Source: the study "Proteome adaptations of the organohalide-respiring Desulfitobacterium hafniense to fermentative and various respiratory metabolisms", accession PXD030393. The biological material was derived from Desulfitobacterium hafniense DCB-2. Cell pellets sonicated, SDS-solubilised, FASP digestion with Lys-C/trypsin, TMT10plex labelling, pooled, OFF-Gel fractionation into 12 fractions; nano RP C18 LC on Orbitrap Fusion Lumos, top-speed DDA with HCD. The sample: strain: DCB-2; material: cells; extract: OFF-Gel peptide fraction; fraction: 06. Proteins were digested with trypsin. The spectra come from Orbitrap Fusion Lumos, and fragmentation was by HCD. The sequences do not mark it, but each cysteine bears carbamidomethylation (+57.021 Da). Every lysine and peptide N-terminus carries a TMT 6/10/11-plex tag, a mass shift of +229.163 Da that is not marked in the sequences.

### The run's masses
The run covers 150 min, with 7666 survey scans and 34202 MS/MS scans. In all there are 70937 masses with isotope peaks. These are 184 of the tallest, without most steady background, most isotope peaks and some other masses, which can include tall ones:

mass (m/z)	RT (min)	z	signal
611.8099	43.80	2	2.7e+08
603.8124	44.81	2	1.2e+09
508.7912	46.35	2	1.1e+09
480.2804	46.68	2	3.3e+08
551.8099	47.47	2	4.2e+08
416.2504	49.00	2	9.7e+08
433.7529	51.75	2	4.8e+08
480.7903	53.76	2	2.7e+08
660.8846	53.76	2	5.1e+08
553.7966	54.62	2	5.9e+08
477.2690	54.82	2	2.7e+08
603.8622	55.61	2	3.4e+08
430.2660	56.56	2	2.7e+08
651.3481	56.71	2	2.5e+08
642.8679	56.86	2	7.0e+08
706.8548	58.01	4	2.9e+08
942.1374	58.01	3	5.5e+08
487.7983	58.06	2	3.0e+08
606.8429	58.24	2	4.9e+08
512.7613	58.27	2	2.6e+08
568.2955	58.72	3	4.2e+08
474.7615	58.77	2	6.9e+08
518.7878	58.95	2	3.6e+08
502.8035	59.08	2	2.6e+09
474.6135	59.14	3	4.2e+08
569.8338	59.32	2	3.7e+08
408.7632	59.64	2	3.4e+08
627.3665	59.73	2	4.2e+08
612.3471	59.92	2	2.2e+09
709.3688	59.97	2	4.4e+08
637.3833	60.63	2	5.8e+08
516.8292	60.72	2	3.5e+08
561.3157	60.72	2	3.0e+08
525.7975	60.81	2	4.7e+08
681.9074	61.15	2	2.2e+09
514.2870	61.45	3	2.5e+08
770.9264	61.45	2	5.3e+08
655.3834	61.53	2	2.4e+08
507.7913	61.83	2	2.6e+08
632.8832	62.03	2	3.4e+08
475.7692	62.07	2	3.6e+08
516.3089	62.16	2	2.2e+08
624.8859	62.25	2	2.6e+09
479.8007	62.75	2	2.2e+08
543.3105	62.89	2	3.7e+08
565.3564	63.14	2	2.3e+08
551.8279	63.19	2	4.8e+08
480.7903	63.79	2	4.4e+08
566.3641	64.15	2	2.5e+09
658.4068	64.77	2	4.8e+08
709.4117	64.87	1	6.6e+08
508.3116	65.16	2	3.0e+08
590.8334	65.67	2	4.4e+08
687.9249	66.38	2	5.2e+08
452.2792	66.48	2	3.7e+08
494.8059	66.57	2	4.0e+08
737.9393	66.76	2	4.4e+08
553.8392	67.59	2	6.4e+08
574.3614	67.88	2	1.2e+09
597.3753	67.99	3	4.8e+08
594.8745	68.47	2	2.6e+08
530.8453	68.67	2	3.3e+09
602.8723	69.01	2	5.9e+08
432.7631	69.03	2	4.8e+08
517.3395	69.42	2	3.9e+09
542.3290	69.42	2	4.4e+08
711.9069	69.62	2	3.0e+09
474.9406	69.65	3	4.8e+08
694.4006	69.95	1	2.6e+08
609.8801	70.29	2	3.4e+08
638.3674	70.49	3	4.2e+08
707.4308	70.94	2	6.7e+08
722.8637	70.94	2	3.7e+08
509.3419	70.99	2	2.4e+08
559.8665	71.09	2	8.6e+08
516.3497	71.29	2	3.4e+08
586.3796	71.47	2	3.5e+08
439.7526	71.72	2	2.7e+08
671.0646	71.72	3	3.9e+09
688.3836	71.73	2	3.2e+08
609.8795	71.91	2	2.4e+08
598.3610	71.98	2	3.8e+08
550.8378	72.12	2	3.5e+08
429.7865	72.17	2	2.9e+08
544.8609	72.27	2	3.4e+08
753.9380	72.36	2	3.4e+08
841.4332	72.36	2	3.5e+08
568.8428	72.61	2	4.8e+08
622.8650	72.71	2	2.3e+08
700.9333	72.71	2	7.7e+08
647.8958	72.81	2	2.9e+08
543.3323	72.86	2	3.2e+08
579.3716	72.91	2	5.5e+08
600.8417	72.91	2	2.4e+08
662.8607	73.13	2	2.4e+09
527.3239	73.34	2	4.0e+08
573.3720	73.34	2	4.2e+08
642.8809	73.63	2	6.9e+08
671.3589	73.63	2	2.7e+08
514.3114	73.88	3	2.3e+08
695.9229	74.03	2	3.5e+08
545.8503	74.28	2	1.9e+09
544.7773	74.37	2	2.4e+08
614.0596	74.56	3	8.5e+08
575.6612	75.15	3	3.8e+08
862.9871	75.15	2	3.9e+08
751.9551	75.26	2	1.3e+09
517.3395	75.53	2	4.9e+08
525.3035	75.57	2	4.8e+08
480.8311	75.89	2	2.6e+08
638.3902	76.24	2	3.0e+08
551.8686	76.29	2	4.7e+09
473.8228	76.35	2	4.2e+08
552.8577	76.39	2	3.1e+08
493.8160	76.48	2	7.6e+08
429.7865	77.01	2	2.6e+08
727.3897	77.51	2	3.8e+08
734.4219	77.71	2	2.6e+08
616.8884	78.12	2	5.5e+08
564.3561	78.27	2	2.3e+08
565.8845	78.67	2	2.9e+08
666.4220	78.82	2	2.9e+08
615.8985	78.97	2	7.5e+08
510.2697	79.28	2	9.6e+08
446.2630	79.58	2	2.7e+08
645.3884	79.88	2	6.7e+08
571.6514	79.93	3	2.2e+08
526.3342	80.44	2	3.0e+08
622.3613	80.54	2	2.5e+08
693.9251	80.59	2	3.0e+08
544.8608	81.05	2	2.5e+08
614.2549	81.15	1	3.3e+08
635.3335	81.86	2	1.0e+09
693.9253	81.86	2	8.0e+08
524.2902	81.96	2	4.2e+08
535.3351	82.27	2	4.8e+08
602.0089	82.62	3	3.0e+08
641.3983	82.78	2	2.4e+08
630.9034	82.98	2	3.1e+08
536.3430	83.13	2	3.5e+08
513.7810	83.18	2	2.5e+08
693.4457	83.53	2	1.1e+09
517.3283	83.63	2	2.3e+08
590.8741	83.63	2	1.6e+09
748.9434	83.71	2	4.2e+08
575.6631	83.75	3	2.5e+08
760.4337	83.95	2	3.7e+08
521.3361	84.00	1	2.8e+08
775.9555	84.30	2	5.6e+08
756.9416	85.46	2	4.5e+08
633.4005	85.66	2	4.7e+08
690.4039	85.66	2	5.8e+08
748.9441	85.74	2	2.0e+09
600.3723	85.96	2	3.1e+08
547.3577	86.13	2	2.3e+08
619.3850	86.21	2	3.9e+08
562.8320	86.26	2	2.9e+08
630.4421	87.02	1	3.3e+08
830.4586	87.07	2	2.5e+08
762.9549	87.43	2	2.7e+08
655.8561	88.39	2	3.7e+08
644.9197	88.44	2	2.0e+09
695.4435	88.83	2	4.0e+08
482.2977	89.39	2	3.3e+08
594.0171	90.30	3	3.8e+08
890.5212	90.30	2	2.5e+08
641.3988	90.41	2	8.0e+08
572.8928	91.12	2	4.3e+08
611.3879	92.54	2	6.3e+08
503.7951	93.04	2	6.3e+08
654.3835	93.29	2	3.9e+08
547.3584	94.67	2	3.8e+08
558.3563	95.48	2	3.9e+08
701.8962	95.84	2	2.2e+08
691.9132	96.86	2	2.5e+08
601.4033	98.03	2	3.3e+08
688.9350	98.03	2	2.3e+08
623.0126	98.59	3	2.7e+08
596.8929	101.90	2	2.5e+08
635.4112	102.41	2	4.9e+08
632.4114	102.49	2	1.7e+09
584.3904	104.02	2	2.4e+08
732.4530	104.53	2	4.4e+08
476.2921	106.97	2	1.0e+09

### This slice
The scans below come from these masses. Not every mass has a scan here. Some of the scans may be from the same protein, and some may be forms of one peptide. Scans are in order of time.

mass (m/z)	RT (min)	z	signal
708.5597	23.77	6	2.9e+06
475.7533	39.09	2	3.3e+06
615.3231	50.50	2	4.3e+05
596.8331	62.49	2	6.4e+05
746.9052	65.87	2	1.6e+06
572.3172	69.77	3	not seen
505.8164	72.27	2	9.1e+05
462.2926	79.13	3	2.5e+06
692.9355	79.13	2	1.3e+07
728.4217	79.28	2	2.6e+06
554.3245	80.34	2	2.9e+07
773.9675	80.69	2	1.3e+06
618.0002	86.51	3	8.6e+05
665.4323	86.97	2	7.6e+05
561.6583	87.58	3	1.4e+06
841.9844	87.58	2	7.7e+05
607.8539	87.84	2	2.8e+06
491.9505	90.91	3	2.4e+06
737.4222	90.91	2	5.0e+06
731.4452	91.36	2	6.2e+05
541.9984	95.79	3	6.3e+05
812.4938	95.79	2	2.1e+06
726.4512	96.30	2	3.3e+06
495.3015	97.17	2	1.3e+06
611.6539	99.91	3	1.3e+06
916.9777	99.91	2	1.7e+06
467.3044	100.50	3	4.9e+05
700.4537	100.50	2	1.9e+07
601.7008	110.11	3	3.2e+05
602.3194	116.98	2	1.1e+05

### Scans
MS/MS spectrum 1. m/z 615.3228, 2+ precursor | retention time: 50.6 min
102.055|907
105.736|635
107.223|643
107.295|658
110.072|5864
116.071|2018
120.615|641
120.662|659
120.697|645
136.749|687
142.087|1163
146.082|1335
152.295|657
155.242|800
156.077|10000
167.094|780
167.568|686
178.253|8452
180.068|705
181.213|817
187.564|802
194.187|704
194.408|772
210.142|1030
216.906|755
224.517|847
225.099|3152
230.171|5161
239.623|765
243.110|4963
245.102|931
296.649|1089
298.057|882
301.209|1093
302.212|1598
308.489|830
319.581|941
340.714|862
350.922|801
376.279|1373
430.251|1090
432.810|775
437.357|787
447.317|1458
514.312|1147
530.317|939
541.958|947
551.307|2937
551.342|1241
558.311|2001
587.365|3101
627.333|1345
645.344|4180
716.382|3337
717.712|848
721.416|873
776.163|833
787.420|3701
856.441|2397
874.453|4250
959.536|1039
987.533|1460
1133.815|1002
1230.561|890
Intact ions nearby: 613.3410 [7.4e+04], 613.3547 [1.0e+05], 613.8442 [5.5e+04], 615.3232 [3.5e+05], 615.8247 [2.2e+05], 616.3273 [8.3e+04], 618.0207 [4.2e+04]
Interpreted peaks: 156.08 = y1, 110.07 = imm H, 230.17 = cleaved tag, 243.11 = y2, 874.45 = b7, 645.34 = b4, 787.42 = b6, 716.38 = b5, 225.10 = y2-H2O, 856.44 = b7-H2O, 558.31 = b3, 987.53 = b8, 627.33 = b4-H2O, 430.25 = b2, 959.54 = a8, 530.32 = a3, 102.06 = imm E
Peptide: EAQSAASLSH
Conf.: 95%
Close rivals: AEQSAASLSH (prob. 5%)
From: non-specific serine/threonine protein kinase (Dhaf_3844, B8FS72)

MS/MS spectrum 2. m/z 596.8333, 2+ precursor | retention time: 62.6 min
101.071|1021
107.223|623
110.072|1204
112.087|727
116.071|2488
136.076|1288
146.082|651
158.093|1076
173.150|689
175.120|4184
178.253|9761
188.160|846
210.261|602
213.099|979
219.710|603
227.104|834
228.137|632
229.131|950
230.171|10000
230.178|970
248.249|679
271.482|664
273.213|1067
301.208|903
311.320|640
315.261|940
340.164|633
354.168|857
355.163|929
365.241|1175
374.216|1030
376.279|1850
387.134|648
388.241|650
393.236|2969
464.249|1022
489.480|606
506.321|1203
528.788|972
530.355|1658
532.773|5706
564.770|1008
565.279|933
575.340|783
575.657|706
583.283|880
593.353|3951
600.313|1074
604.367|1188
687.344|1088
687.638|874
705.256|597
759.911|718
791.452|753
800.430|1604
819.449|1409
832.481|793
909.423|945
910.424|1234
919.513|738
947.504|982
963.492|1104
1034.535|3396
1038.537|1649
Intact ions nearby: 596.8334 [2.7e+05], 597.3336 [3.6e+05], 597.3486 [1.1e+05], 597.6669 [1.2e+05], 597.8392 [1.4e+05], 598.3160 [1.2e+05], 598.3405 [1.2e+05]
Interpreted peaks: 230.17 = cleaved tag, 175.12 = y1, 593.35 = b3, 393.24 = b1, 800.43 = y7, 819.45 = b5, 136.08 = imm Y, 506.32 = b2, 365.24 = a1, 687.34 = y6, 158.09 = y1-NH3, 600.31 = y5, 374.22 = y3, 101.07 = imm Q, 947.50 = b6, 229.13 = y2-NH3, 355.16 = internal-PEQ, 583.28 = y5-NH3, 575.34 = b3-H2O, 791.45 = a5, 919.51 = a6, 112.09 = imm R-NH3
Peptide: YLSPEQAR
Conf.: 99%
Close rivals: none close
From: non-specific serine/threonine protein kinase (Dhaf_3844, B8FS72)

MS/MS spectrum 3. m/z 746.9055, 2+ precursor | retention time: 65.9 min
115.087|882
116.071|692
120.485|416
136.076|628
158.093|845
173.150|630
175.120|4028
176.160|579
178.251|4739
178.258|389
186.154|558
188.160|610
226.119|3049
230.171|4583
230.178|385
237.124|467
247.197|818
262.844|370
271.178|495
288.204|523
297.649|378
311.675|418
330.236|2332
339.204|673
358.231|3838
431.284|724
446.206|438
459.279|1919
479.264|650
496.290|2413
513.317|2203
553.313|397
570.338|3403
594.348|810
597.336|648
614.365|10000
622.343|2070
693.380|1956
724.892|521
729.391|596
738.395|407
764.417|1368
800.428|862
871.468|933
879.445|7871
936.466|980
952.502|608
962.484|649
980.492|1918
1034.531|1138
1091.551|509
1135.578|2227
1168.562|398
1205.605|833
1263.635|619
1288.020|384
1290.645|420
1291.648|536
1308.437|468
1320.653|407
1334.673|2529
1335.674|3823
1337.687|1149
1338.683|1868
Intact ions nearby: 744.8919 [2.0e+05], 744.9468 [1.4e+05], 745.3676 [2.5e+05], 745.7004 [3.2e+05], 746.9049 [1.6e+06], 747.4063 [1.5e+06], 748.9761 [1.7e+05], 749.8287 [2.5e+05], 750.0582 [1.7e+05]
Interpreted peaks: 614.37 = y5, 879.45 = b6, 230.17 = cleaved tag, 175.12 = y1, 358.23 = b1, 226.12 = internal-PQ, 496.29 = y4-NH3, 330.24 = a1, 1135.58 = y10, 513.32 = y4, 622.34 = b3, 693.38 = b4, 459.28 = b2, 980.49 = b7, 764.42 = b5, 1034.53 = y9, 871.47 = y8, 800.43 = y7, 158.09 = y1-NH3, 1205.61 = b9, 594.35 = a3, 431.28 = a2, 339.20 = internal-PQL, 962.48 = b7-H2O, 597.34 = y5-NH3, 136.08 = imm Y, 952.50 = a7, 729.39 = y6, 288.20 = y2, 271.18 = y2-NH3, 738.40 = p-NH3^2
Peptide: QTYAADTPQLR
Conf.: 99%
Close rivals: none close
From: Uncharacterized protein (Dhaf_0277, B8G0S6)

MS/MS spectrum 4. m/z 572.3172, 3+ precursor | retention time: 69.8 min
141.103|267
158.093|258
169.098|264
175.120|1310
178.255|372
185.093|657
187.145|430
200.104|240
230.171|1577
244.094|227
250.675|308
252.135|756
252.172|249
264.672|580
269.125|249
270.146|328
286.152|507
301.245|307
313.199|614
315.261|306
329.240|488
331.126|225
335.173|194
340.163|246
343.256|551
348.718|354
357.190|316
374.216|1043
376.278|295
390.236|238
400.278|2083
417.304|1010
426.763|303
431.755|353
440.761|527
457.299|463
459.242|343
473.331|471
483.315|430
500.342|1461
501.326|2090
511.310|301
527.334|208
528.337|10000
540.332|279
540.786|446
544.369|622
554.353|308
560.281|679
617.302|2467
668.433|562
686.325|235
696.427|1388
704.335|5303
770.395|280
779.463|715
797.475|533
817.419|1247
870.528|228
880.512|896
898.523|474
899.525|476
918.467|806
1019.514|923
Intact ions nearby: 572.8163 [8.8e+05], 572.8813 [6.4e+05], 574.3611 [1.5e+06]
Interpreted peaks: 528.34 = b3, 704.34 = y7, 617.30 = y6, 400.28 = b2, 230.17 = cleaved tag, 500.34 = a3, 696.43 = b5, 175.12 = y1, 817.42 = y8, 374.22 = y3, 1019.51 = y10, 880.51 = b7-H2O, 918.47 = y9, 252.14 = y4^2, 779.46 = b6-H2O, 560.28 = y5, 668.43 = a5, 343.26 = b1, 797.48 = b6, 286.15 = y2-NH3, 899.53 = b7 isotope, 898.52 = b7, 270.15 = internal-PAT, 357.19 = y3-NH3, 315.26 = a1, 511.31 = b3-NH3, 141.10 = internal-PA-CO, 169.10 = internal-PA, 158.09 = y1-NH3, 200.10 = internal-AQ, 686.33 = y7-H2O, 870.53 = a7, 244.09 = internal-GGE, 331.13 = internal-SGGE
Peptide: LGQPATTLSGGEAQR
Conf.: 99%
Close rivals: none close
From: UvrABC system protein A (uvrA, B8FYX7)

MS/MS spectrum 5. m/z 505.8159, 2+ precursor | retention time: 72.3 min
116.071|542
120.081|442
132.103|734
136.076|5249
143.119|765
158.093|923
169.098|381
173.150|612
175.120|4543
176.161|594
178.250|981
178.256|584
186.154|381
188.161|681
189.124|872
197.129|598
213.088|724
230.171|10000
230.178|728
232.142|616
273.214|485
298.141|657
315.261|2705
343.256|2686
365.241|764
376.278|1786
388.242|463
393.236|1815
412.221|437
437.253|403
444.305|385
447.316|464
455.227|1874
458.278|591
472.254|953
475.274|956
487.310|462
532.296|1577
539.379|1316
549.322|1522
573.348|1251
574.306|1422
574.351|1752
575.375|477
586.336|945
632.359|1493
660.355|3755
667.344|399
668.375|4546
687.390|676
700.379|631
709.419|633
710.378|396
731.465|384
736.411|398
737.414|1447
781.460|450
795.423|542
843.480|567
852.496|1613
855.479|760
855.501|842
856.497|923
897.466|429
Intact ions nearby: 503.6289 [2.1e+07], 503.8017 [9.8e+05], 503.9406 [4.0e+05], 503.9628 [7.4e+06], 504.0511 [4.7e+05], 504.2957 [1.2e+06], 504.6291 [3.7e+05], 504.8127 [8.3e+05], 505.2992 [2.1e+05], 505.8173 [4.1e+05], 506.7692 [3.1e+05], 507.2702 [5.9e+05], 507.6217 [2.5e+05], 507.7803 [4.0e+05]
Interpreted peaks: 230.17 = cleaved tag, 668.38 = y6, 175.12 = y1, 315.26 = a1, 343.26 = b1, 455.23 = y4-NH3, 539.38 = b3, 472.25 = y4, 158.09 = y1-NH3, 298.14 = internal-PAE
Peptide: IPVPAER
Conf.: 55%
Close rivals: none close
From: UvrABC system protein A (uvrA, B8FYX7), if the peptide is right

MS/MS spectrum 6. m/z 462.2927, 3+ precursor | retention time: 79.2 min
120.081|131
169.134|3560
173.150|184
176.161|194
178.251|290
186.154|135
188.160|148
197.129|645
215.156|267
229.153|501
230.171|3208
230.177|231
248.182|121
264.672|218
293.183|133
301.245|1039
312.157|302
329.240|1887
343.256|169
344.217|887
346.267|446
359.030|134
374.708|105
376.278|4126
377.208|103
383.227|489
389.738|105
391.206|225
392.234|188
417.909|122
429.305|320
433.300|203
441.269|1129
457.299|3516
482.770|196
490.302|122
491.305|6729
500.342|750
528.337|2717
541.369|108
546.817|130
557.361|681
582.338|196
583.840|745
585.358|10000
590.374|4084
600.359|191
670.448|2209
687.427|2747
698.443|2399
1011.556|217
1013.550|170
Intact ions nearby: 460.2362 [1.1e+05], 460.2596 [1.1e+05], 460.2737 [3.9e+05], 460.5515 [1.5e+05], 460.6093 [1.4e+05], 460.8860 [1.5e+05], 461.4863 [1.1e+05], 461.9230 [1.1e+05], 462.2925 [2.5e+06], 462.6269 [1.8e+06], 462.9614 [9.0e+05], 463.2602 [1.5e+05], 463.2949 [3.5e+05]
Interpreted peaks: 585.36 = b4, 491.31 = y2, 376.28 = y1, 590.37 = y3, 169.13 = internal-PV-CO, 457.30 = b2, 230.17 = cleaved tag, 687.43 = y4, 528.34 = b3, 698.44 = b5, 670.45 = a5, 329.24 = b1, 301.25 = a1, 344.22 = y4^2, 500.34 = a3, 557.36 = a4, 197.13 = internal-PV, 429.31 = a2, 312.16 = internal-PVD
Peptide: VQAGLPVDK
Conf.: 99%
Close rivals: none close
From: non-specific serine/threonine protein kinase (Dhaf_3844, B8FS72)

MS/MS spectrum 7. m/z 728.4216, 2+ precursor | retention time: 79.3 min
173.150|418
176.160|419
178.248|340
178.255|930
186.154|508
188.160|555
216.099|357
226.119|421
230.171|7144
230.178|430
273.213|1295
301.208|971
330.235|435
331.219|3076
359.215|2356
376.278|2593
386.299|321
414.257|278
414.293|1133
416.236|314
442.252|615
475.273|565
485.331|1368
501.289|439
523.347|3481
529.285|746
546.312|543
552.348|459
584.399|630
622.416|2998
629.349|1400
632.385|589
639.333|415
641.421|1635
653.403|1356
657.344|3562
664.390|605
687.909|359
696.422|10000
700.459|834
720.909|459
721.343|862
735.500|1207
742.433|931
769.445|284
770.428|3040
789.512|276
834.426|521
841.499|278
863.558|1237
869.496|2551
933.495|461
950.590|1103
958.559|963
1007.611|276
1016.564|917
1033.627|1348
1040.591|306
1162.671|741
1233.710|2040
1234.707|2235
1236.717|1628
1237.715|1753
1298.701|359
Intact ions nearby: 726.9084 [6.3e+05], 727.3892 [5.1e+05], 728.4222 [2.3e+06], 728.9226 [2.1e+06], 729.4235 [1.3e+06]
Interpreted peaks: 696.42 = p-CH4SO^2, 230.17 = cleaved tag, 657.34 = b4-CH4SO, 523.35 = y2, 331.22 = a1, 770.43 = b5-CH4SO, 622.42 = y3, 376.28 = y1, 869.50 = b6-CH4SO, 359.22 = b1, 1033.63 = y7-CH4SO, 863.56 = y5, 735.50 = y4, 950.59 = y6, 1016.56 = b7-CH4SO, 721.34 = b4, 529.29 = b3-CH4SO, 442.25 = b2-CH4SO, 834.43 = b5, 933.50 = b6
Peptide: EM(+15.99)SQIVFK
Conf.: 99%
Close rivals: none close
From: Nitroreductase (Dhaf_0372, B8G1R6)

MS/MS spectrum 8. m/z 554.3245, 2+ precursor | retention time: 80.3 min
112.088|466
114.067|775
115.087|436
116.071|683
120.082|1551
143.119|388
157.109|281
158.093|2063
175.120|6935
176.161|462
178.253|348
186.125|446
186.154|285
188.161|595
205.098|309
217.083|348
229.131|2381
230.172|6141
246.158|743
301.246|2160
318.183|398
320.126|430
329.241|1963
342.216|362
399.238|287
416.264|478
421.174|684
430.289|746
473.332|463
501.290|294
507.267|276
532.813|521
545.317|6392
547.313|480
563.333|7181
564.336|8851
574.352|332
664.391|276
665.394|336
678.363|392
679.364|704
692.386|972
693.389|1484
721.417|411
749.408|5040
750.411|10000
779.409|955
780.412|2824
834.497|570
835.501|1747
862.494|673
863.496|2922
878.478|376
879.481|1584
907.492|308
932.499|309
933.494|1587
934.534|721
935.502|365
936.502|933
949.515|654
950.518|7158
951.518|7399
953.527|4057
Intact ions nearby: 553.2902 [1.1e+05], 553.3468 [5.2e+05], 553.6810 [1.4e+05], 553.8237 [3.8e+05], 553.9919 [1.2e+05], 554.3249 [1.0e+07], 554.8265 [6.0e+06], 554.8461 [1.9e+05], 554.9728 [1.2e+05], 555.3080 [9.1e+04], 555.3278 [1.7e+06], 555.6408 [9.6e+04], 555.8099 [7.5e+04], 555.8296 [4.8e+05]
Interpreted peaks: 563.33 = y5, 175.12 = y1, 545.32 = b3, 230.17 = cleaved tag, 749.41 = b5, 229.13 = y2-NH3, 301.25 = a1, 158.09 = y1-NH3, 329.24 = b1, 120.08 = imm F, 692.39 = b4, 779.41 = y7, 430.29 = b2, 246.16 = y2, 421.17 = internal-TDFG, 862.49 = b6, 834.50 = a6, 416.26 = y4, 112.09 = imm R-NH3, 320.13 = internal-DFG, 721.42 = a5, 318.18 = internal-FGI, 678.36 = y6, 342.22 = y3-NH3, 399.24 = y4-NH3, 157.11 = y1-H2O, 664.39 = a4
Peptide: VTDFGIAR
Conf.: 99%
Close rivals: none close
From: non-specific serine/threonine protein kinase (Dhaf_3844, B8FS72)

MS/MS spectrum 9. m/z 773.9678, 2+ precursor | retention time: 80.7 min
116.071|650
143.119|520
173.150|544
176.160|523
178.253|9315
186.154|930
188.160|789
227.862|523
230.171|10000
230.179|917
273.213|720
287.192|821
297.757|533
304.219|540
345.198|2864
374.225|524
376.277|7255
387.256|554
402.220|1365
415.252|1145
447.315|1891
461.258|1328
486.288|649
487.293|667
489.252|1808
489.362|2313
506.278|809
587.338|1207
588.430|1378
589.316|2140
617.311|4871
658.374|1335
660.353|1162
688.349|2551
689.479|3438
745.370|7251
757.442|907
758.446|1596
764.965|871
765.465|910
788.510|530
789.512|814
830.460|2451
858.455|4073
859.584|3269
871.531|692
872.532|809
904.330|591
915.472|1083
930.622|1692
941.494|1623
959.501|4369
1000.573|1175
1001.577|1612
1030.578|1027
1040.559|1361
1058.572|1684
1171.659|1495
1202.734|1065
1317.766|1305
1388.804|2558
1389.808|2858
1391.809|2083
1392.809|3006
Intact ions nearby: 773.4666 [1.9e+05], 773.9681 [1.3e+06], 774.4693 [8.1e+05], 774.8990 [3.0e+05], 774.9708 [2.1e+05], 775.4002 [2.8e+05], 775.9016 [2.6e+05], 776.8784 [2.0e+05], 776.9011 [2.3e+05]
Interpreted peaks: 230.17 = cleaved tag, 376.28 = y1, 745.37 = b6, 617.31 = b4, 959.50 = b8, 858.46 = b7, 689.48 = y4, 859.58 = y6, 345.20 = b1, 688.35 = b5, 830.46 = a7, 489.36 = y2, 589.32 = a4, 489.25 = b3, 930.62 = y7, 1058.57 = b9, 941.49 = b8-H2O, 1171.66 = b10, 588.43 = y3, 402.22 = b2, 1040.56 = b9-H2O, 461.26 = a3, 660.35 = a5, 1202.73 = y10, 1030.58 = a9, 765.47 = p-H2O^2 isotope, 764.97 = p-H2O^2, 374.23 = a2
Peptide: N(+0.98)GSQAGITVLK
Conf.: 99%
Close rivals: none close
From: Hydantoinase/oxoprolinase (Dhaf_2734, B8FWE8)

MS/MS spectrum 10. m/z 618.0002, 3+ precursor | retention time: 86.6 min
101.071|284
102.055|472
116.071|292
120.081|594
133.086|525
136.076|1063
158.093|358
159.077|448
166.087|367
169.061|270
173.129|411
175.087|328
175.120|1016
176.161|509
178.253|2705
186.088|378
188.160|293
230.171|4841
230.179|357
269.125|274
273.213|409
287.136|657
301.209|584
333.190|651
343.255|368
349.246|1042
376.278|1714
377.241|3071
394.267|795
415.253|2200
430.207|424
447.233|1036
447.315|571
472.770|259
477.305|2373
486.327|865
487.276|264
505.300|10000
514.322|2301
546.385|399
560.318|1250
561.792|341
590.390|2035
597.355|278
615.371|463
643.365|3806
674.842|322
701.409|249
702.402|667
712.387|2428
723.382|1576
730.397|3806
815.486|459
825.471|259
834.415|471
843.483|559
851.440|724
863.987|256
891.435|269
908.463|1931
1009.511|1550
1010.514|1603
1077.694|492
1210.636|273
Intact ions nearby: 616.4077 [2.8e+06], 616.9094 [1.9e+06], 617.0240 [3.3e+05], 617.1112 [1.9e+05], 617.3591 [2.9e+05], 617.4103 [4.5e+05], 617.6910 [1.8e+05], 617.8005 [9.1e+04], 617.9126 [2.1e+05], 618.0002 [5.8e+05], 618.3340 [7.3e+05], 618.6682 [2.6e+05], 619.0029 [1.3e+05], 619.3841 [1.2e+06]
Interpreted peaks: 230.17 = cleaved tag, 643.37 = b4, 730.40 = b5, 712.39 = b5-H2O, 514.32 = b3, 415.25 = b2, 908.46 = y8, 1010.51 = y9 isotope, 723.38 = y6, 1009.51 = y9, 560.32 = y5, 136.08 = imm Y, 447.23 = y4, 175.12 = y1, 486.33 = a3, 851.44 = y7, 702.40 = a5, 287.14 = internal-TGQ, 333.19 = y3, 301.21 = b1, 843.48 = b6, 102.06 = imm E, 834.42 = y7-NH3, 615.37 = a4, 815.49 = a6, 159.08 = internal-TG, 430.21 = y4-NH3, 273.21 = a1, 186.09 = internal-GQ, 158.09 = y1-NH3, 101.07 = imm Q, 269.13 = internal-TGQ-H2O, 891.44 = y8-NH3, 825.47 = b6-H2O
Peptide: ANVESITGQYLNGTR
Conf.: 99%
Close rivals: none close
From: UvrABC system protein A (uvrA, B8FYX7)

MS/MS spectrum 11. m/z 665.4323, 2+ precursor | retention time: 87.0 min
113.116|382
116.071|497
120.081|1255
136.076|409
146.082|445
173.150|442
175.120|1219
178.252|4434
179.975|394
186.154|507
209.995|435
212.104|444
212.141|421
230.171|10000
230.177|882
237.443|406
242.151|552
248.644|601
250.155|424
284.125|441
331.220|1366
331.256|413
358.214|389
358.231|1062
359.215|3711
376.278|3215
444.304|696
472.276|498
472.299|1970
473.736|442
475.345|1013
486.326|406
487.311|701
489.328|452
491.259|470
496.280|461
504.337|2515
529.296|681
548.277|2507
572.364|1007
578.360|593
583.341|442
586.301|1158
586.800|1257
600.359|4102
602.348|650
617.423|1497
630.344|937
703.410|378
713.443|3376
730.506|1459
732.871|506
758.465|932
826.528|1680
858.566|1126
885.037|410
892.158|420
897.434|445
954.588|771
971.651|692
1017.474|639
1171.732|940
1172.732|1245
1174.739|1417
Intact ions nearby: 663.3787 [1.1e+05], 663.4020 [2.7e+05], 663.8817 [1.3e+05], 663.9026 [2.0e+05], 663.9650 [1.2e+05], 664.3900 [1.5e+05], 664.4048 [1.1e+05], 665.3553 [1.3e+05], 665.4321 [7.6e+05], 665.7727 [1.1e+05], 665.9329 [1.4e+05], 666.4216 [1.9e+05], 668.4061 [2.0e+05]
Interpreted peaks: 230.17 = cleaved tag, 600.36 = b3, 359.22 = b1, 713.44 = b4, 376.28 = y1, 504.34 = y2, 472.30 = b2, 826.53 = b5, 617.42 = y3, 730.51 = y4, 331.22 = a1, 858.57 = y5, 572.36 = a3, 954.59 = b6, 487.31 = y2-NH3, 444.30 = a2, 971.65 = y6, 242.15 = internal-LQ, 486.33 = y6^2
Peptide: ELQLIQK
Conf.: 99%
Close rivals: none close
From: DNA polymerase III PolC-type (polC, B8FYI4)

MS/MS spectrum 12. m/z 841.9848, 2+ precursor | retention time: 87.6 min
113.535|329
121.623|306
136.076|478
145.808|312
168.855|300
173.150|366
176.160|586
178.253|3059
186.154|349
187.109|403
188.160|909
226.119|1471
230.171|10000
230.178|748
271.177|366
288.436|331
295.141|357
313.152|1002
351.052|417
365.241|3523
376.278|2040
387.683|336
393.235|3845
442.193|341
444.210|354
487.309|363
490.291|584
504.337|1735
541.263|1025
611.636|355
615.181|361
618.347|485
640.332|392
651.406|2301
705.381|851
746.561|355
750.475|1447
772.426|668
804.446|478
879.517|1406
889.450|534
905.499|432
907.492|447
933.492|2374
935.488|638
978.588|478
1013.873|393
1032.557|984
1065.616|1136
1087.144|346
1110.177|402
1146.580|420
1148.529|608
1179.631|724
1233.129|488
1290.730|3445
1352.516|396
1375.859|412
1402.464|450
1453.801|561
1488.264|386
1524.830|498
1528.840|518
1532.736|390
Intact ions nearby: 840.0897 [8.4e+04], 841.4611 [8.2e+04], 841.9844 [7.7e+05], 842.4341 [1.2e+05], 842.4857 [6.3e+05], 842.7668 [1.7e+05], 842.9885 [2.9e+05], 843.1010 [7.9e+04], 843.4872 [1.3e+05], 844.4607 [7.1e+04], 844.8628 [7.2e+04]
Interpreted peaks: 230.17 = cleaved tag, 393.24 = b1, 365.24 = a1, 1290.73 = y9, 933.49 = b6, 651.41 = y3, 376.28 = y1, 504.34 = y2, 226.12 = internal-PQ, 750.48 = y4, 879.52 = y5, 1065.62 = y7, 541.26 = internal-PQSVE, 313.15 = internal-PQS, 1032.56 = b7, 705.38 = b4, 1179.63 = b8, 490.29 = b2, 618.35 = b3, 804.45 = b5, 978.59 = y6, 136.08 = imm Y, 905.50 = a6, 187.11 = internal-SV, 640.33 = internal-PQSVEV, 487.31 = y2-NH3, 295.14 = internal-PQS-H2O, 444.21 = internal-QSVE
Peptide: YPQSVEVFQK
Conf.: 99%
Close rivals: none close
From: DUF1858 domain-containing protein (Dhaf_1071, B8FZQ7)

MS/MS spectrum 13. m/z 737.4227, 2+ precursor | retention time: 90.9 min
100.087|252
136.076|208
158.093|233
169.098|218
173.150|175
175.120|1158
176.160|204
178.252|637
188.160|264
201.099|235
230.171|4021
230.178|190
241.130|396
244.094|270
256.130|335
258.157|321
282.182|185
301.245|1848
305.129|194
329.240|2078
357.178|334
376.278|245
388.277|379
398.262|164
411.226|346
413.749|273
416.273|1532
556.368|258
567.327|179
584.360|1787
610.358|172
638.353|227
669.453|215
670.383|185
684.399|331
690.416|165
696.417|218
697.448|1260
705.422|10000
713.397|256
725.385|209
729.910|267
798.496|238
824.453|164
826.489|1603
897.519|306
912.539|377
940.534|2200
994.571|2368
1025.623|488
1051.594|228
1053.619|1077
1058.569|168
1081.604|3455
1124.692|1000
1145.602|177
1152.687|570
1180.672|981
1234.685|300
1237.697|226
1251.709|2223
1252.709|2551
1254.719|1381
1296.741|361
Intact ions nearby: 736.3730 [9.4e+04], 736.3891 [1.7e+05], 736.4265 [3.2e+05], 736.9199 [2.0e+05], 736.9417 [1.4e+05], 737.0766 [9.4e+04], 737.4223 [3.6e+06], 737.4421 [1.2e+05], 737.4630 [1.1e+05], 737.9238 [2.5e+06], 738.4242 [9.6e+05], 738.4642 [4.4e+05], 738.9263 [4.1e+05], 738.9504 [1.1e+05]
Interpreted peaks: 705.42 = p-CH4SO^2, 230.17 = cleaved tag, 1081.60 = y10-CH4SO, 994.57 = y9-CH4SO, 940.53 = b7, 329.24 = b1, 301.25 = a1, 584.36 = b4, 826.49 = b6, 416.27 = b2, 697.45 = b5, 175.12 = y1, 1053.62 = b8, 1124.69 = a9, 1152.69 = b9, 1025.62 = a8, 388.28 = a2, 912.54 = a7, 411.23 = internal-PALE, 256.13 = internal-SPA, 357.18 = internal-LEN, 258.16 = y2-CH4SO, 897.52 = y8-CH4SO, 556.37 = a4, 713.40 = y6-CH4SO, 798.50 = a6, 158.09 = y1-NH3, 638.35 = internal-PALENL, 669.45 = a5, 305.13 = y2-NH3, 282.18 = internal-PAL, 1145.60 = y10, 1058.57 = y9, 398.26 = b2-H2O
Peptide: VSPALENLVM(+15.99)R
Conf.: 99%
Close rivals: none close
From: non-specific serine/threonine protein kinase (Dhaf_3844, B8FS72)

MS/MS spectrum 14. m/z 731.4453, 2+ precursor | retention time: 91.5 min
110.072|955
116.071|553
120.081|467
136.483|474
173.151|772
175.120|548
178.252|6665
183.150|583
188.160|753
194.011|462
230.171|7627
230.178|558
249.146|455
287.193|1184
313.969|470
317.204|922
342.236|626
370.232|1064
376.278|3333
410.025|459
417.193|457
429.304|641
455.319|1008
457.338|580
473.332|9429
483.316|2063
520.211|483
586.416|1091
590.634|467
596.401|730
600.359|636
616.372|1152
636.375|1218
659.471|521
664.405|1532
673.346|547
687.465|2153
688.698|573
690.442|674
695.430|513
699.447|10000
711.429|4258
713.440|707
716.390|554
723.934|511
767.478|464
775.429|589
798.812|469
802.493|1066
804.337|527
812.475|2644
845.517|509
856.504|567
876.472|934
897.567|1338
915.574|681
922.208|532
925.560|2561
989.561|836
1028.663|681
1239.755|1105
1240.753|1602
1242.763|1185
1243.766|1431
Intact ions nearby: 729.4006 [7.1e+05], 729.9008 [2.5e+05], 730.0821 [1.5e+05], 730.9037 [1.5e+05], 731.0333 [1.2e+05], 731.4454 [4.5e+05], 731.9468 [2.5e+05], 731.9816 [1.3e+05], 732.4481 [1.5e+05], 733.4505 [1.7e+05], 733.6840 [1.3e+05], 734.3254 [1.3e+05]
Interpreted peaks: 699.45 = p-CH4SO^2, 473.33 = y2, 230.17 = cleaved tag, 711.43 = b5-CH4SO, 376.28 = y1, 812.48 = b6-CH4SO, 925.56 = b7-CH4SO, 687.47 = y4, 483.32 = b3-CH4SO, 897.57 = y6-H2O, 287.19 = b1, 586.42 = y3, 802.49 = y5, 370.23 = b2-CH4SO, 455.32 = y2-H2O, 876.47 = b6, 989.56 = b7, 596.40 = b4-CH4SO, 915.57 = y6, 1028.66 = y7, 775.43 = b5
Peptide: GM(+15.99)LLDTLPK
Conf.: 99%
Close rivals: none close
From: DNA polymerase III PolC-type (polC, B8FYI4)

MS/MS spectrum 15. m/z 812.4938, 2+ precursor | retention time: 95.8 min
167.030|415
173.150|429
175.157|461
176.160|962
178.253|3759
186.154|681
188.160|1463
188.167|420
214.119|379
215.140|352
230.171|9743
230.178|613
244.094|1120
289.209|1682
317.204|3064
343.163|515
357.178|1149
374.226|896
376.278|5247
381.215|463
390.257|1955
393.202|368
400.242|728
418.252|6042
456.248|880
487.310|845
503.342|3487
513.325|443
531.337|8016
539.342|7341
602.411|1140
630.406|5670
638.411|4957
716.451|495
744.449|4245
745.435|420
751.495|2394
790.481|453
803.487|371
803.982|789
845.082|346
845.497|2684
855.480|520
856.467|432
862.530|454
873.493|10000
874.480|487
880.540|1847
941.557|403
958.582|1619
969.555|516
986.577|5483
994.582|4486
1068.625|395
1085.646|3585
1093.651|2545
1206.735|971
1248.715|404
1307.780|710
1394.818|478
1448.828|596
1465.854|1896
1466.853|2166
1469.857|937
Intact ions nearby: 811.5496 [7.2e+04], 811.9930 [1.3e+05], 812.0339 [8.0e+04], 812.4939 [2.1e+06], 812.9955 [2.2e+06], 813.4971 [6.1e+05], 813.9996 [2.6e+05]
Interpreted peaks: 873.49 = b6, 230.17 = cleaved tag, 531.34 = b3, 539.34 = y2, 418.25 = b2, 630.41 = b4, 986.58 = b7, 376.28 = y1, 638.41 = y3, 994.58 = y6, 744.45 = b5, 1085.65 = b8, 503.34 = a3, 317.20 = b1, 845.50 = a6, 1093.65 = y7, 751.50 = y4, 390.26 = a2, 880.54 = y5, 289.21 = a1, 958.58 = a7, 357.18 = internal-NEI, 602.41 = a4, 244.09 = internal-NE, 1206.74 = y8, 456.25 = internal-LVNE, 803.98 = p-NH3^2, 400.24 = b2-H2O, 1307.78 = y9, 855.48 = b6-H2O, 969.56 = b7-NH3, 343.16 = internal-VNE, 716.45 = a5, 862.53 = y5-H2O, 513.33 = b3-H2O, 856.47 = b6-NH3, 1248.72 = b9, 1068.63 = b8-NH3, 214.12 = internal-VN, 803.49 = p-H2O^2, 215.14 = internal-TL
Peptide: STLVNEIVYK
Conf.: 99%
Close rivals: none close
From: UvrABC system protein A (uvrA, B8FYX7)

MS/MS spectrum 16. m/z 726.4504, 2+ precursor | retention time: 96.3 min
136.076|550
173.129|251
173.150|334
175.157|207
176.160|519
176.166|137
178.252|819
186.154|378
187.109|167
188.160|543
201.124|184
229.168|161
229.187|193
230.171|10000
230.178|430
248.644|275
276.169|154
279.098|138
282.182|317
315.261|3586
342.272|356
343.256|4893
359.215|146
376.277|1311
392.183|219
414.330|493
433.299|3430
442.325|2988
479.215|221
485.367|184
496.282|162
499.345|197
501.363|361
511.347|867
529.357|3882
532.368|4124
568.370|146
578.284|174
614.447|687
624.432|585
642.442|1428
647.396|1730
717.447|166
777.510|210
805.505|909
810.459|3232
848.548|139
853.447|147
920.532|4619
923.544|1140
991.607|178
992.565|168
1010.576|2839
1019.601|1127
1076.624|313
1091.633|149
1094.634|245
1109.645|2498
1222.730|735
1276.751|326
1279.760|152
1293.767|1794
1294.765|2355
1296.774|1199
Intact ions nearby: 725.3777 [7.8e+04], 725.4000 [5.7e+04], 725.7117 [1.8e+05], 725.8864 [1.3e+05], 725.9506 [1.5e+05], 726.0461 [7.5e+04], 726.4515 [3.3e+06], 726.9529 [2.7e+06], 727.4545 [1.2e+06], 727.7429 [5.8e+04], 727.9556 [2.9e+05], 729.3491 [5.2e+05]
Interpreted peaks: 230.17 = cleaved tag, 343.26 = b1, 920.53 = b6, 532.37 = y3, 529.36 = b3, 315.26 = a1, 433.30 = y2, 810.46 = y5, 442.33 = b2, 1010.58 = y7, 1109.65 = y8, 647.40 = y4, 642.44 = b4, 376.28 = y1, 923.54 = y6, 1019.60 = b7, 805.51 = b5, 511.35 = b3-H2O, 614.45 = a4, 624.43 = b4-H2O, 136.08 = imm Y, 414.33 = a2, 501.36 = a3, 1076.62 = b8, 173.13 = internal-SI-CO, 479.22 = internal-SIYD, 392.18 = internal-IYD, 777.51 = a5, 201.12 = internal-SI, 991.61 = a7, 992.57 = y7-H2O, 187.11 = internal-VS, 717.45 = p-H2O^2, 1091.63 = y8-H2O, 279.10 = internal-YD
Peptide: IVSIYDVGK
Conf.: 99%
Close rivals: none close
From: non-specific serine/threonine protein kinase (Dhaf_3844, B8FS72)

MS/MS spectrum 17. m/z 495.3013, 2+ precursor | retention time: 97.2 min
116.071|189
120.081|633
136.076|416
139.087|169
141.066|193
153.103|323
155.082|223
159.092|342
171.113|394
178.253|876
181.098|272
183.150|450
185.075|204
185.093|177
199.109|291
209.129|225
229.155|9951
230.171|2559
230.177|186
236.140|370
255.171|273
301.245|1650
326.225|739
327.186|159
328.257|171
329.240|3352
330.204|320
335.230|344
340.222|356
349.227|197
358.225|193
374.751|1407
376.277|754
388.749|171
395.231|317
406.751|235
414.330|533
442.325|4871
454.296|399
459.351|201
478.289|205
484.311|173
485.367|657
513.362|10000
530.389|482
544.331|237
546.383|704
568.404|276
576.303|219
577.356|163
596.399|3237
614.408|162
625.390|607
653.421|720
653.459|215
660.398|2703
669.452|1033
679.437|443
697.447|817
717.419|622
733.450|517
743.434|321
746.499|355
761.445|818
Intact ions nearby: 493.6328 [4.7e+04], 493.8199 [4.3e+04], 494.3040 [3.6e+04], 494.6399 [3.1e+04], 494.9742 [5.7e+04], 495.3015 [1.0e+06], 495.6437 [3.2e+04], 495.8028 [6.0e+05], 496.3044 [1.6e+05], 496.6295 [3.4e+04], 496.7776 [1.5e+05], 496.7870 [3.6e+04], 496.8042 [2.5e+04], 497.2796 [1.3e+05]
Interpreted peaks: 513.36 = b3, 229.16 = y2, 442.33 = b2, 329.24 = b1, 596.40 = b4-CH4SO, 660.40 = b4, 230.17 = cleaved tag, 301.25 = a1, 761.45 = b5, 697.45 = b5-CH4SO, 485.37 = a3, 414.33 = a2, 733.45 = a5, 171.11 = internal-TP-CO, 743.43 = b5-H2O, 330.20 = y3, 199.11 = internal-TP, 181.10 = internal-TP-H2O
Peptide: VLAM(+15.99)TPL
Conf.: 95%
Close rivals: none close
From: Nitroreductase (Dhaf_0372, B8G1R6)

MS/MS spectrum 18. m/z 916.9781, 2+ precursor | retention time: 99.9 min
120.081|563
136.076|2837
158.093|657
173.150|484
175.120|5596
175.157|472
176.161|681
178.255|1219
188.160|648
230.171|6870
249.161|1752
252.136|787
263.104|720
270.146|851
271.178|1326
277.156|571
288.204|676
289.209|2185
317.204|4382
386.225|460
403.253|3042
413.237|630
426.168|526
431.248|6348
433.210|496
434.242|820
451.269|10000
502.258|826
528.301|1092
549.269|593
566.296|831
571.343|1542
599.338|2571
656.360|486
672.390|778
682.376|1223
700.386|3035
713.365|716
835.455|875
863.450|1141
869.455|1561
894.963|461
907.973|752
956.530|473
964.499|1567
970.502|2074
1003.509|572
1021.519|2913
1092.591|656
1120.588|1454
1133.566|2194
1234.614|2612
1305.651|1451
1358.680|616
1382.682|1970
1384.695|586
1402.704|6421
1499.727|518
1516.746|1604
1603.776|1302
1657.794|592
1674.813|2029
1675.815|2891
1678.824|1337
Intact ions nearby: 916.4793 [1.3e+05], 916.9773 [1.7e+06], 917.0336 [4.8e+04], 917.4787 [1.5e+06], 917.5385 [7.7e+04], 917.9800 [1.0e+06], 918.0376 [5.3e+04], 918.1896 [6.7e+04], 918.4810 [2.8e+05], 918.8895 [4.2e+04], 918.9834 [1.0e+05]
Interpreted peaks: 451.27 = y3, 230.17 = cleaved tag, 1402.70 = y12, 431.25 = b2, 175.12 = y1, 317.20 = b1, 403.25 = a2, 700.39 = b5, 1021.52 = b8, 136.08 = imm Y, 1234.61 = y10, 599.34 = b4, 1133.57 = y9, 289.21 = a1, 970.50 = y8, 1382.68 = b11, 249.16 = internal-YI-CO, 1516.75 = y13, 964.50 = b7, 869.46 = y7, 571.34 = a4, 1120.59 = b9, 1305.65 = y11, 271.18 = y2-NH3, 682.38 = b5-H2O, 863.45 = b6, 528.30 = b3, 835.46 = a6, 270.15 = internal-PAT, 566.30 = y4, 434.24 = y3-NH3, 252.14 = internal-PAT-H2O, 672.39 = a5, 907.97 = p-H2O^2, 263.10 = internal-FD, 713.37 = y5, 288.20 = y2, 158.09 = y1-NH3, 1092.59 = a9, 413.24 = b2-H2O, 549.27 = y4-NH3, 1384.70 = y12-H2O, 1003.51 = b8-H2O, 277.16 = internal-YI, 120.08 = imm F, 426.17 = internal-FDY, 1499.73 = y13-NH3, 433.21 = internal-PATY
Peptide: SNPATYTGVFDYIR
Conf.: 99%
Close rivals: none close
From: UvrABC system protein A (uvrA, B8FYX7)

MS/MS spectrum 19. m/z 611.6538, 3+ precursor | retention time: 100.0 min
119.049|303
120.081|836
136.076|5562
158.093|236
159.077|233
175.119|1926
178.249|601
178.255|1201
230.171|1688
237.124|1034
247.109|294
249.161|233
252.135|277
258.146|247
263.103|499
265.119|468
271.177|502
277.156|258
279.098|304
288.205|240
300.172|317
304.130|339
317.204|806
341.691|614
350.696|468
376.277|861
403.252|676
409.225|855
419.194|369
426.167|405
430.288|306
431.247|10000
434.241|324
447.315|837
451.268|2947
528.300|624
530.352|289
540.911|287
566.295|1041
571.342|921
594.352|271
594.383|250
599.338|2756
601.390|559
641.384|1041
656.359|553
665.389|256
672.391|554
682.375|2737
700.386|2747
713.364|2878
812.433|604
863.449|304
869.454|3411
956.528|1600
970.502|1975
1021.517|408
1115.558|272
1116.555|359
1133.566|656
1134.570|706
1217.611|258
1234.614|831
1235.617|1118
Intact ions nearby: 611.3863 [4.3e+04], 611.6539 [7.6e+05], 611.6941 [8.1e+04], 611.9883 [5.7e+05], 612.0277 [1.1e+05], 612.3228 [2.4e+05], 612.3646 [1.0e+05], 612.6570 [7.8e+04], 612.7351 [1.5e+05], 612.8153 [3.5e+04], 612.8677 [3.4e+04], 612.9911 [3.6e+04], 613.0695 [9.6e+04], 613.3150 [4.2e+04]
Same neutral mass as scan 18, in a different charge state and at about the same time. The peaks in common include scan 18's y2, y3, y4, y5, y7, y8, y9 and y10.
Interpreted peaks: 431.25 = b2, 136.08 = imm Y, 869.45 = y7, 451.27 = y3, 713.36 = y5, 599.34 = b4, 700.39 = b5, 682.38 = b5-H2O, 970.50 = y8, 175.12 = y1, 230.17 = cleaved tag, 1235.62 = y10 isotope, 566.30 = y4, 237.12 = internal-TY-CO, 571.34 = a4, 120.08 = imm F, 1234.61 = y10, 317.20 = b1, 1134.57 = y9 isotope, 403.25 = a2, 1133.57 = y9, 528.30 = b3, 812.43 = y6, 672.39 = a5, 271.18 = y2-NH3, 263.10 = internal-FD, 265.12 = internal-TY, 1021.52 = b8, 426.17 = internal-FDY, 419.19 = internal-GVFD, 1116.56 = y9-H2O isotope, 434.24 = y3-NH3, 863.45 = b6, 279.10 = internal-DY, 247.11 = internal-TY-H2O, 1115.56 = y9-H2O, 277.16 = internal-YI, 258.15 = internal-TGV, 288.21 = y2, 158.09 = y1-NH3, 249.16 = internal-YI-CO, 159.08 = internal-TG
Peptide: SNPATYTGVFDYIR
Conf.: 99%
Close rivals: none close
From: UvrABC system protein A (uvrA, B8FYX7)

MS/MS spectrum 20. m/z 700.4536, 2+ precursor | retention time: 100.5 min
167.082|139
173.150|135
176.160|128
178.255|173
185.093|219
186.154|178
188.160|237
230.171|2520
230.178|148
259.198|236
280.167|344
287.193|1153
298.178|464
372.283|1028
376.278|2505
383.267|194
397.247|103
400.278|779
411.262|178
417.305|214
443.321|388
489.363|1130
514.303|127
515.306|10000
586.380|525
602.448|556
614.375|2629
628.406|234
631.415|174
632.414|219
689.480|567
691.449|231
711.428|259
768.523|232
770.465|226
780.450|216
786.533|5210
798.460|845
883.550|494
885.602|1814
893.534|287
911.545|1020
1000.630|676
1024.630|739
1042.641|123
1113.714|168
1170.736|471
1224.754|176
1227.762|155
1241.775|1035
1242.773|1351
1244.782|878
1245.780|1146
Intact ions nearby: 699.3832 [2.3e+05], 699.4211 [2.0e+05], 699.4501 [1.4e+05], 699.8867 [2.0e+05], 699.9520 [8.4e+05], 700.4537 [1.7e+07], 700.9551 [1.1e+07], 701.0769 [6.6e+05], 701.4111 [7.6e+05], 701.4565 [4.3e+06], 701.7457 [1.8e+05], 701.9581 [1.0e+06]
Interpreted peaks: 515.31 = b3, 786.53 = y5, 614.38 = b4, 230.17 = cleaved tag, 376.28 = y1, 885.60 = y6, 287.19 = b1, 489.36 = y2, 372.28 = a2, 911.55 = b7, 798.46 = b6, 400.28 = b2, 1024.63 = b8, 1000.63 = y7, 689.48 = y4, 602.45 = y3, 586.38 = a4, 883.55 = a7, 298.18 = internal-PSL, 280.17 = internal-PSL-H2O, 893.53 = b7-H2O, 711.43 = b5, 259.20 = a1, 768.52 = y5-H2O, 691.45 = p-H2O^2, 770.47 = a6, 185.09 = internal-PS, 780.45 = b6-H2O, 411.26 = internal-PSLI, 1113.71 = y8, 167.08 = internal-PS-H2O, 397.25 = internal-VPSL
Peptide: GIDVPSLIK
Conf.: 99%
Close rivals: none close
From: DUF1858 domain-containing protein (Dhaf_1071, B8FZQ7)

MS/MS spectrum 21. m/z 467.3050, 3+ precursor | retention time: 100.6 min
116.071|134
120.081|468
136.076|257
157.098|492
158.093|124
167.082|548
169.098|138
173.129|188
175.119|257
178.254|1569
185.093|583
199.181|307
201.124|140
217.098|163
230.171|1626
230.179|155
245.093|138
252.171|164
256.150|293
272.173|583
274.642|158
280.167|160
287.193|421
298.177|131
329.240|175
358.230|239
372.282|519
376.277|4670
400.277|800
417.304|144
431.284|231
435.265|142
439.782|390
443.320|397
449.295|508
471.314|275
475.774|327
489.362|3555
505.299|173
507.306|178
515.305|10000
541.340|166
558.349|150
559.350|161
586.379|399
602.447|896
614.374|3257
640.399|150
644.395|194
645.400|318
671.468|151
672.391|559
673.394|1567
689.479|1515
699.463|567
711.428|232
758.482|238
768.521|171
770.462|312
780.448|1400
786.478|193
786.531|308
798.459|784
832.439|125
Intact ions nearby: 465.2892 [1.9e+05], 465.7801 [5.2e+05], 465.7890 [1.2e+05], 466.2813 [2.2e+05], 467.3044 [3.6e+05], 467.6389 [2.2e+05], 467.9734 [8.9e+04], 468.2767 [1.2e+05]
The same neutral mass as scan 20, in a different charge state and at about the same time. Shared peaks include that scan's b4, b5, b6, y1, y2, y3, y4 and y5.
Interpreted peaks: 515.31 = b3, 376.28 = y1, 489.36 = y2, 614.37 = b4, 230.17 = cleaved tag, 689.48 = y4, 780.45 = b6-H2O, 602.45 = y3, 400.28 = b2, 798.46 = b6, 185.09 = internal-PS, 167.08 = internal-PS-H2O, 372.28 = a2, 157.10 = internal-PS-CO, 287.19 = b1, 586.38 = a4, 770.46 = a6, 786.53 = y5, 711.43 = b5, 173.13 = internal-SL-CO, 768.52 = y5-H2O, 280.17 = internal-PSL-H2O, 671.47 = y4-H2O, 201.12 = internal-SL, 298.18 = internal-PSL
Peptide: GIDVPSLIK
Conf.: 99%
Close rivals: none close
From: DUF1858 domain-containing protein (Dhaf_1071, B8FZQ7)

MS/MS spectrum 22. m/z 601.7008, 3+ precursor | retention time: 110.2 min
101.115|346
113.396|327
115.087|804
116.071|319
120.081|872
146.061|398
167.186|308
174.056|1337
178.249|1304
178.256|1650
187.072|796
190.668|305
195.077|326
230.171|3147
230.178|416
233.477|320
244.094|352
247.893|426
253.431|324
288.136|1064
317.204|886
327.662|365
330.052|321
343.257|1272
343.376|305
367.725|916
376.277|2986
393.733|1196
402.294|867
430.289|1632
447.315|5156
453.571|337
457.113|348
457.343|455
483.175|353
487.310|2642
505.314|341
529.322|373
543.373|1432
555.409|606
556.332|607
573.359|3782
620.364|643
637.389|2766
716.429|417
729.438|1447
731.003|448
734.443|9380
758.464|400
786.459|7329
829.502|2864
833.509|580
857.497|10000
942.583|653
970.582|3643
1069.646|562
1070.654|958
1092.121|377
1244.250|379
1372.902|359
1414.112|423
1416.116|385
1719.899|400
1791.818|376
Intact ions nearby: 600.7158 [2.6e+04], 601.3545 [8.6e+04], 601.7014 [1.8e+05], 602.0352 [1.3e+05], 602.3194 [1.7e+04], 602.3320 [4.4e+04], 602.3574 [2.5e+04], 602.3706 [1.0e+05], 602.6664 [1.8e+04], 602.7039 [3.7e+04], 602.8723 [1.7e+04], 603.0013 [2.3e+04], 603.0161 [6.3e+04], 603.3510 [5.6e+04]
Interpreted peaks: 857.50 = b7, 734.44 = y4, 786.46 = b6, 447.32 = y2, 970.58 = b8, 230.17 = cleaved tag, 376.28 = y1, 829.50 = a7, 637.39 = y3, 430.29 = b2, 729.44 = b5, 543.37 = b3, 343.26 = b1, 288.14 = internal-PW(+3.99), 367.73 = y4^2, 402.29 = a2, 187.07 = internal-GE, 942.58 = a8, 620.36 = y3-NH3, 833.51 = y5, 1069.65 = b9, 716.43 = y4-H2O, 758.46 = a6, 529.32 = y8-NH3^2, 244.09 = internal-GEG
Peptide: LSLGEGAIVPW(+3.99)AK
Conf.: 90%
Close rivals: none close
From: UvrABC system protein A (uvrA, B8FYX7)

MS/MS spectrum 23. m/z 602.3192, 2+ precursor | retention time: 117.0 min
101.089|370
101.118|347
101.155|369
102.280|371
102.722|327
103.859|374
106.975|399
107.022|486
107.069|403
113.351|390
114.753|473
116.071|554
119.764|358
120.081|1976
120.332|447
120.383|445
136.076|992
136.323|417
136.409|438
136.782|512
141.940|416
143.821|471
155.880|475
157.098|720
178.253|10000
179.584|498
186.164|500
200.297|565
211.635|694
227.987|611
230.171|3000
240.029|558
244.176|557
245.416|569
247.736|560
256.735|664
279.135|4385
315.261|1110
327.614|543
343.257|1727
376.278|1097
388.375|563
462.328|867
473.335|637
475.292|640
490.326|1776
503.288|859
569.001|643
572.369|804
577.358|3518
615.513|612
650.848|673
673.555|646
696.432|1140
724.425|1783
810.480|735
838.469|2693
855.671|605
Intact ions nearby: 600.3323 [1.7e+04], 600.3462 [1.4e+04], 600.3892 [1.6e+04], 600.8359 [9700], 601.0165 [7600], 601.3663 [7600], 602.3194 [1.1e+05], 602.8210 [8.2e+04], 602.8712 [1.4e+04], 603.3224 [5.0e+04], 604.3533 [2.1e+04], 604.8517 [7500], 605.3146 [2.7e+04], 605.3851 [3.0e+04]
Interpreted peaks: 279.14 = y2, 577.36 = b3, 230.17 = cleaved tag, 838.47 = b5, 120.08 = imm F, 724.43 = b4, 490.33 = b2, 343.26 = b1, 696.43 = a4, 315.26 = a1, 136.08 = imm Y, 462.33 = a2, 810.48 = a5
Peptide: LFSFNSPY
Conf.: 98%
Close rivals: none close
From: UvrABC system protein A (uvrA, B8FYX7)

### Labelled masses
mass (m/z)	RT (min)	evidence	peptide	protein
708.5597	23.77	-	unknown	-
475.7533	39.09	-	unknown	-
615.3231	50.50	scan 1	EAQSAASLSH	non-specific serine/threonine protein kinase (B8FS72)
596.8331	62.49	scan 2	YLSPEQAR	non-specific serine/threonine protein kinase (B8FS72)
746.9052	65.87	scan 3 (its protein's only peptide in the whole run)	QTYAADTPQLR	Uncharacterized protein (B8G0S6) (rests on one peptide)
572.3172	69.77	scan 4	LGQPATTLSGGEAQR	uvrA
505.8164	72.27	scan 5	IPVPAER (uncertain)	uvrA, if the peptide is right
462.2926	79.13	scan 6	VQAGLPVDK	non-specific serine/threonine protein kinase (B8FS72)
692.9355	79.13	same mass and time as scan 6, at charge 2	VQAGLPVDK	non-specific serine/threonine protein kinase (B8FS72)
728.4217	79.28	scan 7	EM(+15.99)SQIVFK	Nitroreductase (B8G1R6)
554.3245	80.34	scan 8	VTDFGIAR	non-specific serine/threonine protein kinase (B8FS72)
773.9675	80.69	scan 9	N(+0.98)GSQAGITVLK	Hydantoinase/oxoprolinase (B8FWE8)
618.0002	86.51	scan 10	ANVESITGQYLNGTR	uvrA
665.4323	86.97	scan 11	ELQLIQK	polC
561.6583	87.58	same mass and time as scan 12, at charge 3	YPQSVEVFQK	DUF1858 domain-containing protein (B8FZQ7)
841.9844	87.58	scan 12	YPQSVEVFQK	DUF1858 domain-containing protein (B8FZQ7)
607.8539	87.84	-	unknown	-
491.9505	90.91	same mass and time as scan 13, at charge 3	VSPALENLVM(+15.99)R	non-specific serine/threonine protein kinase (B8FS72)
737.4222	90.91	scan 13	VSPALENLVM(+15.99)R	non-specific serine/threonine protein kinase (B8FS72)
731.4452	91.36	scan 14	GM(+15.99)LLDTLPK	polC
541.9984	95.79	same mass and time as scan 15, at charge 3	STLVNEIVYK	uvrA
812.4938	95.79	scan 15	STLVNEIVYK	uvrA
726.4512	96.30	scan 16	IVSIYDVGK	non-specific serine/threonine protein kinase (B8FS72)
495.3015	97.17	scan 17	VLAM(+15.99)TPL	Nitroreductase (B8G1R6)
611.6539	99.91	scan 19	SNPATYTGVFDYIR	uvrA
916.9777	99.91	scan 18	SNPATYTGVFDYIR	uvrA
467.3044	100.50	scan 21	GIDVPSLIK	DUF1858 domain-containing protein (B8FZQ7)
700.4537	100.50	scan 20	GIDVPSLIK	DUF1858 domain-containing protein (B8FZQ7)
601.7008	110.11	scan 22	LSLGEGAIVPW(+3.99)AK	uvrA
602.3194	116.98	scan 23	LFSFNSPY	uvrA

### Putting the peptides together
- Scans 1, 2, 6, 8, 13 and 16: 6 peptides of non-specific serine/threonine protein kinase (Dhaf_3844, B8FS72). These scans cover residues 57-66, 69-77, 148-155, 174-181, 235-245 and 268-276 of its 579 residues.
- Scans 4, 10, 15, 18, 19, 22 and 23: 6 peptides of UvrABC system protein A (uvrA, B8FYX7). These scans cover residues 266-273, 299-311, 582-596, 646-655, 698-711 and 822-836 of its 940 residues. Scan 5 may belong here too.
- Scans 7 and 17: 2 peptides of Nitroreductase (Dhaf_0372, B8G1R6). These scans cover residues 143-149 and 163-170 of its 178 residues.
- Scans 11 and 14: 2 peptides of DNA polymerase III PolC-type (polC, B8FYI4). These scans cover residues 171-177 and 1160-1168 of its 1447 residues.
- Scans 12, 20 and 21: 2 peptides of DUF1858 domain-containing protein (Dhaf_1071, B8FZQ7). These scans cover residues 15-24 and 48-56 of its 66 residues.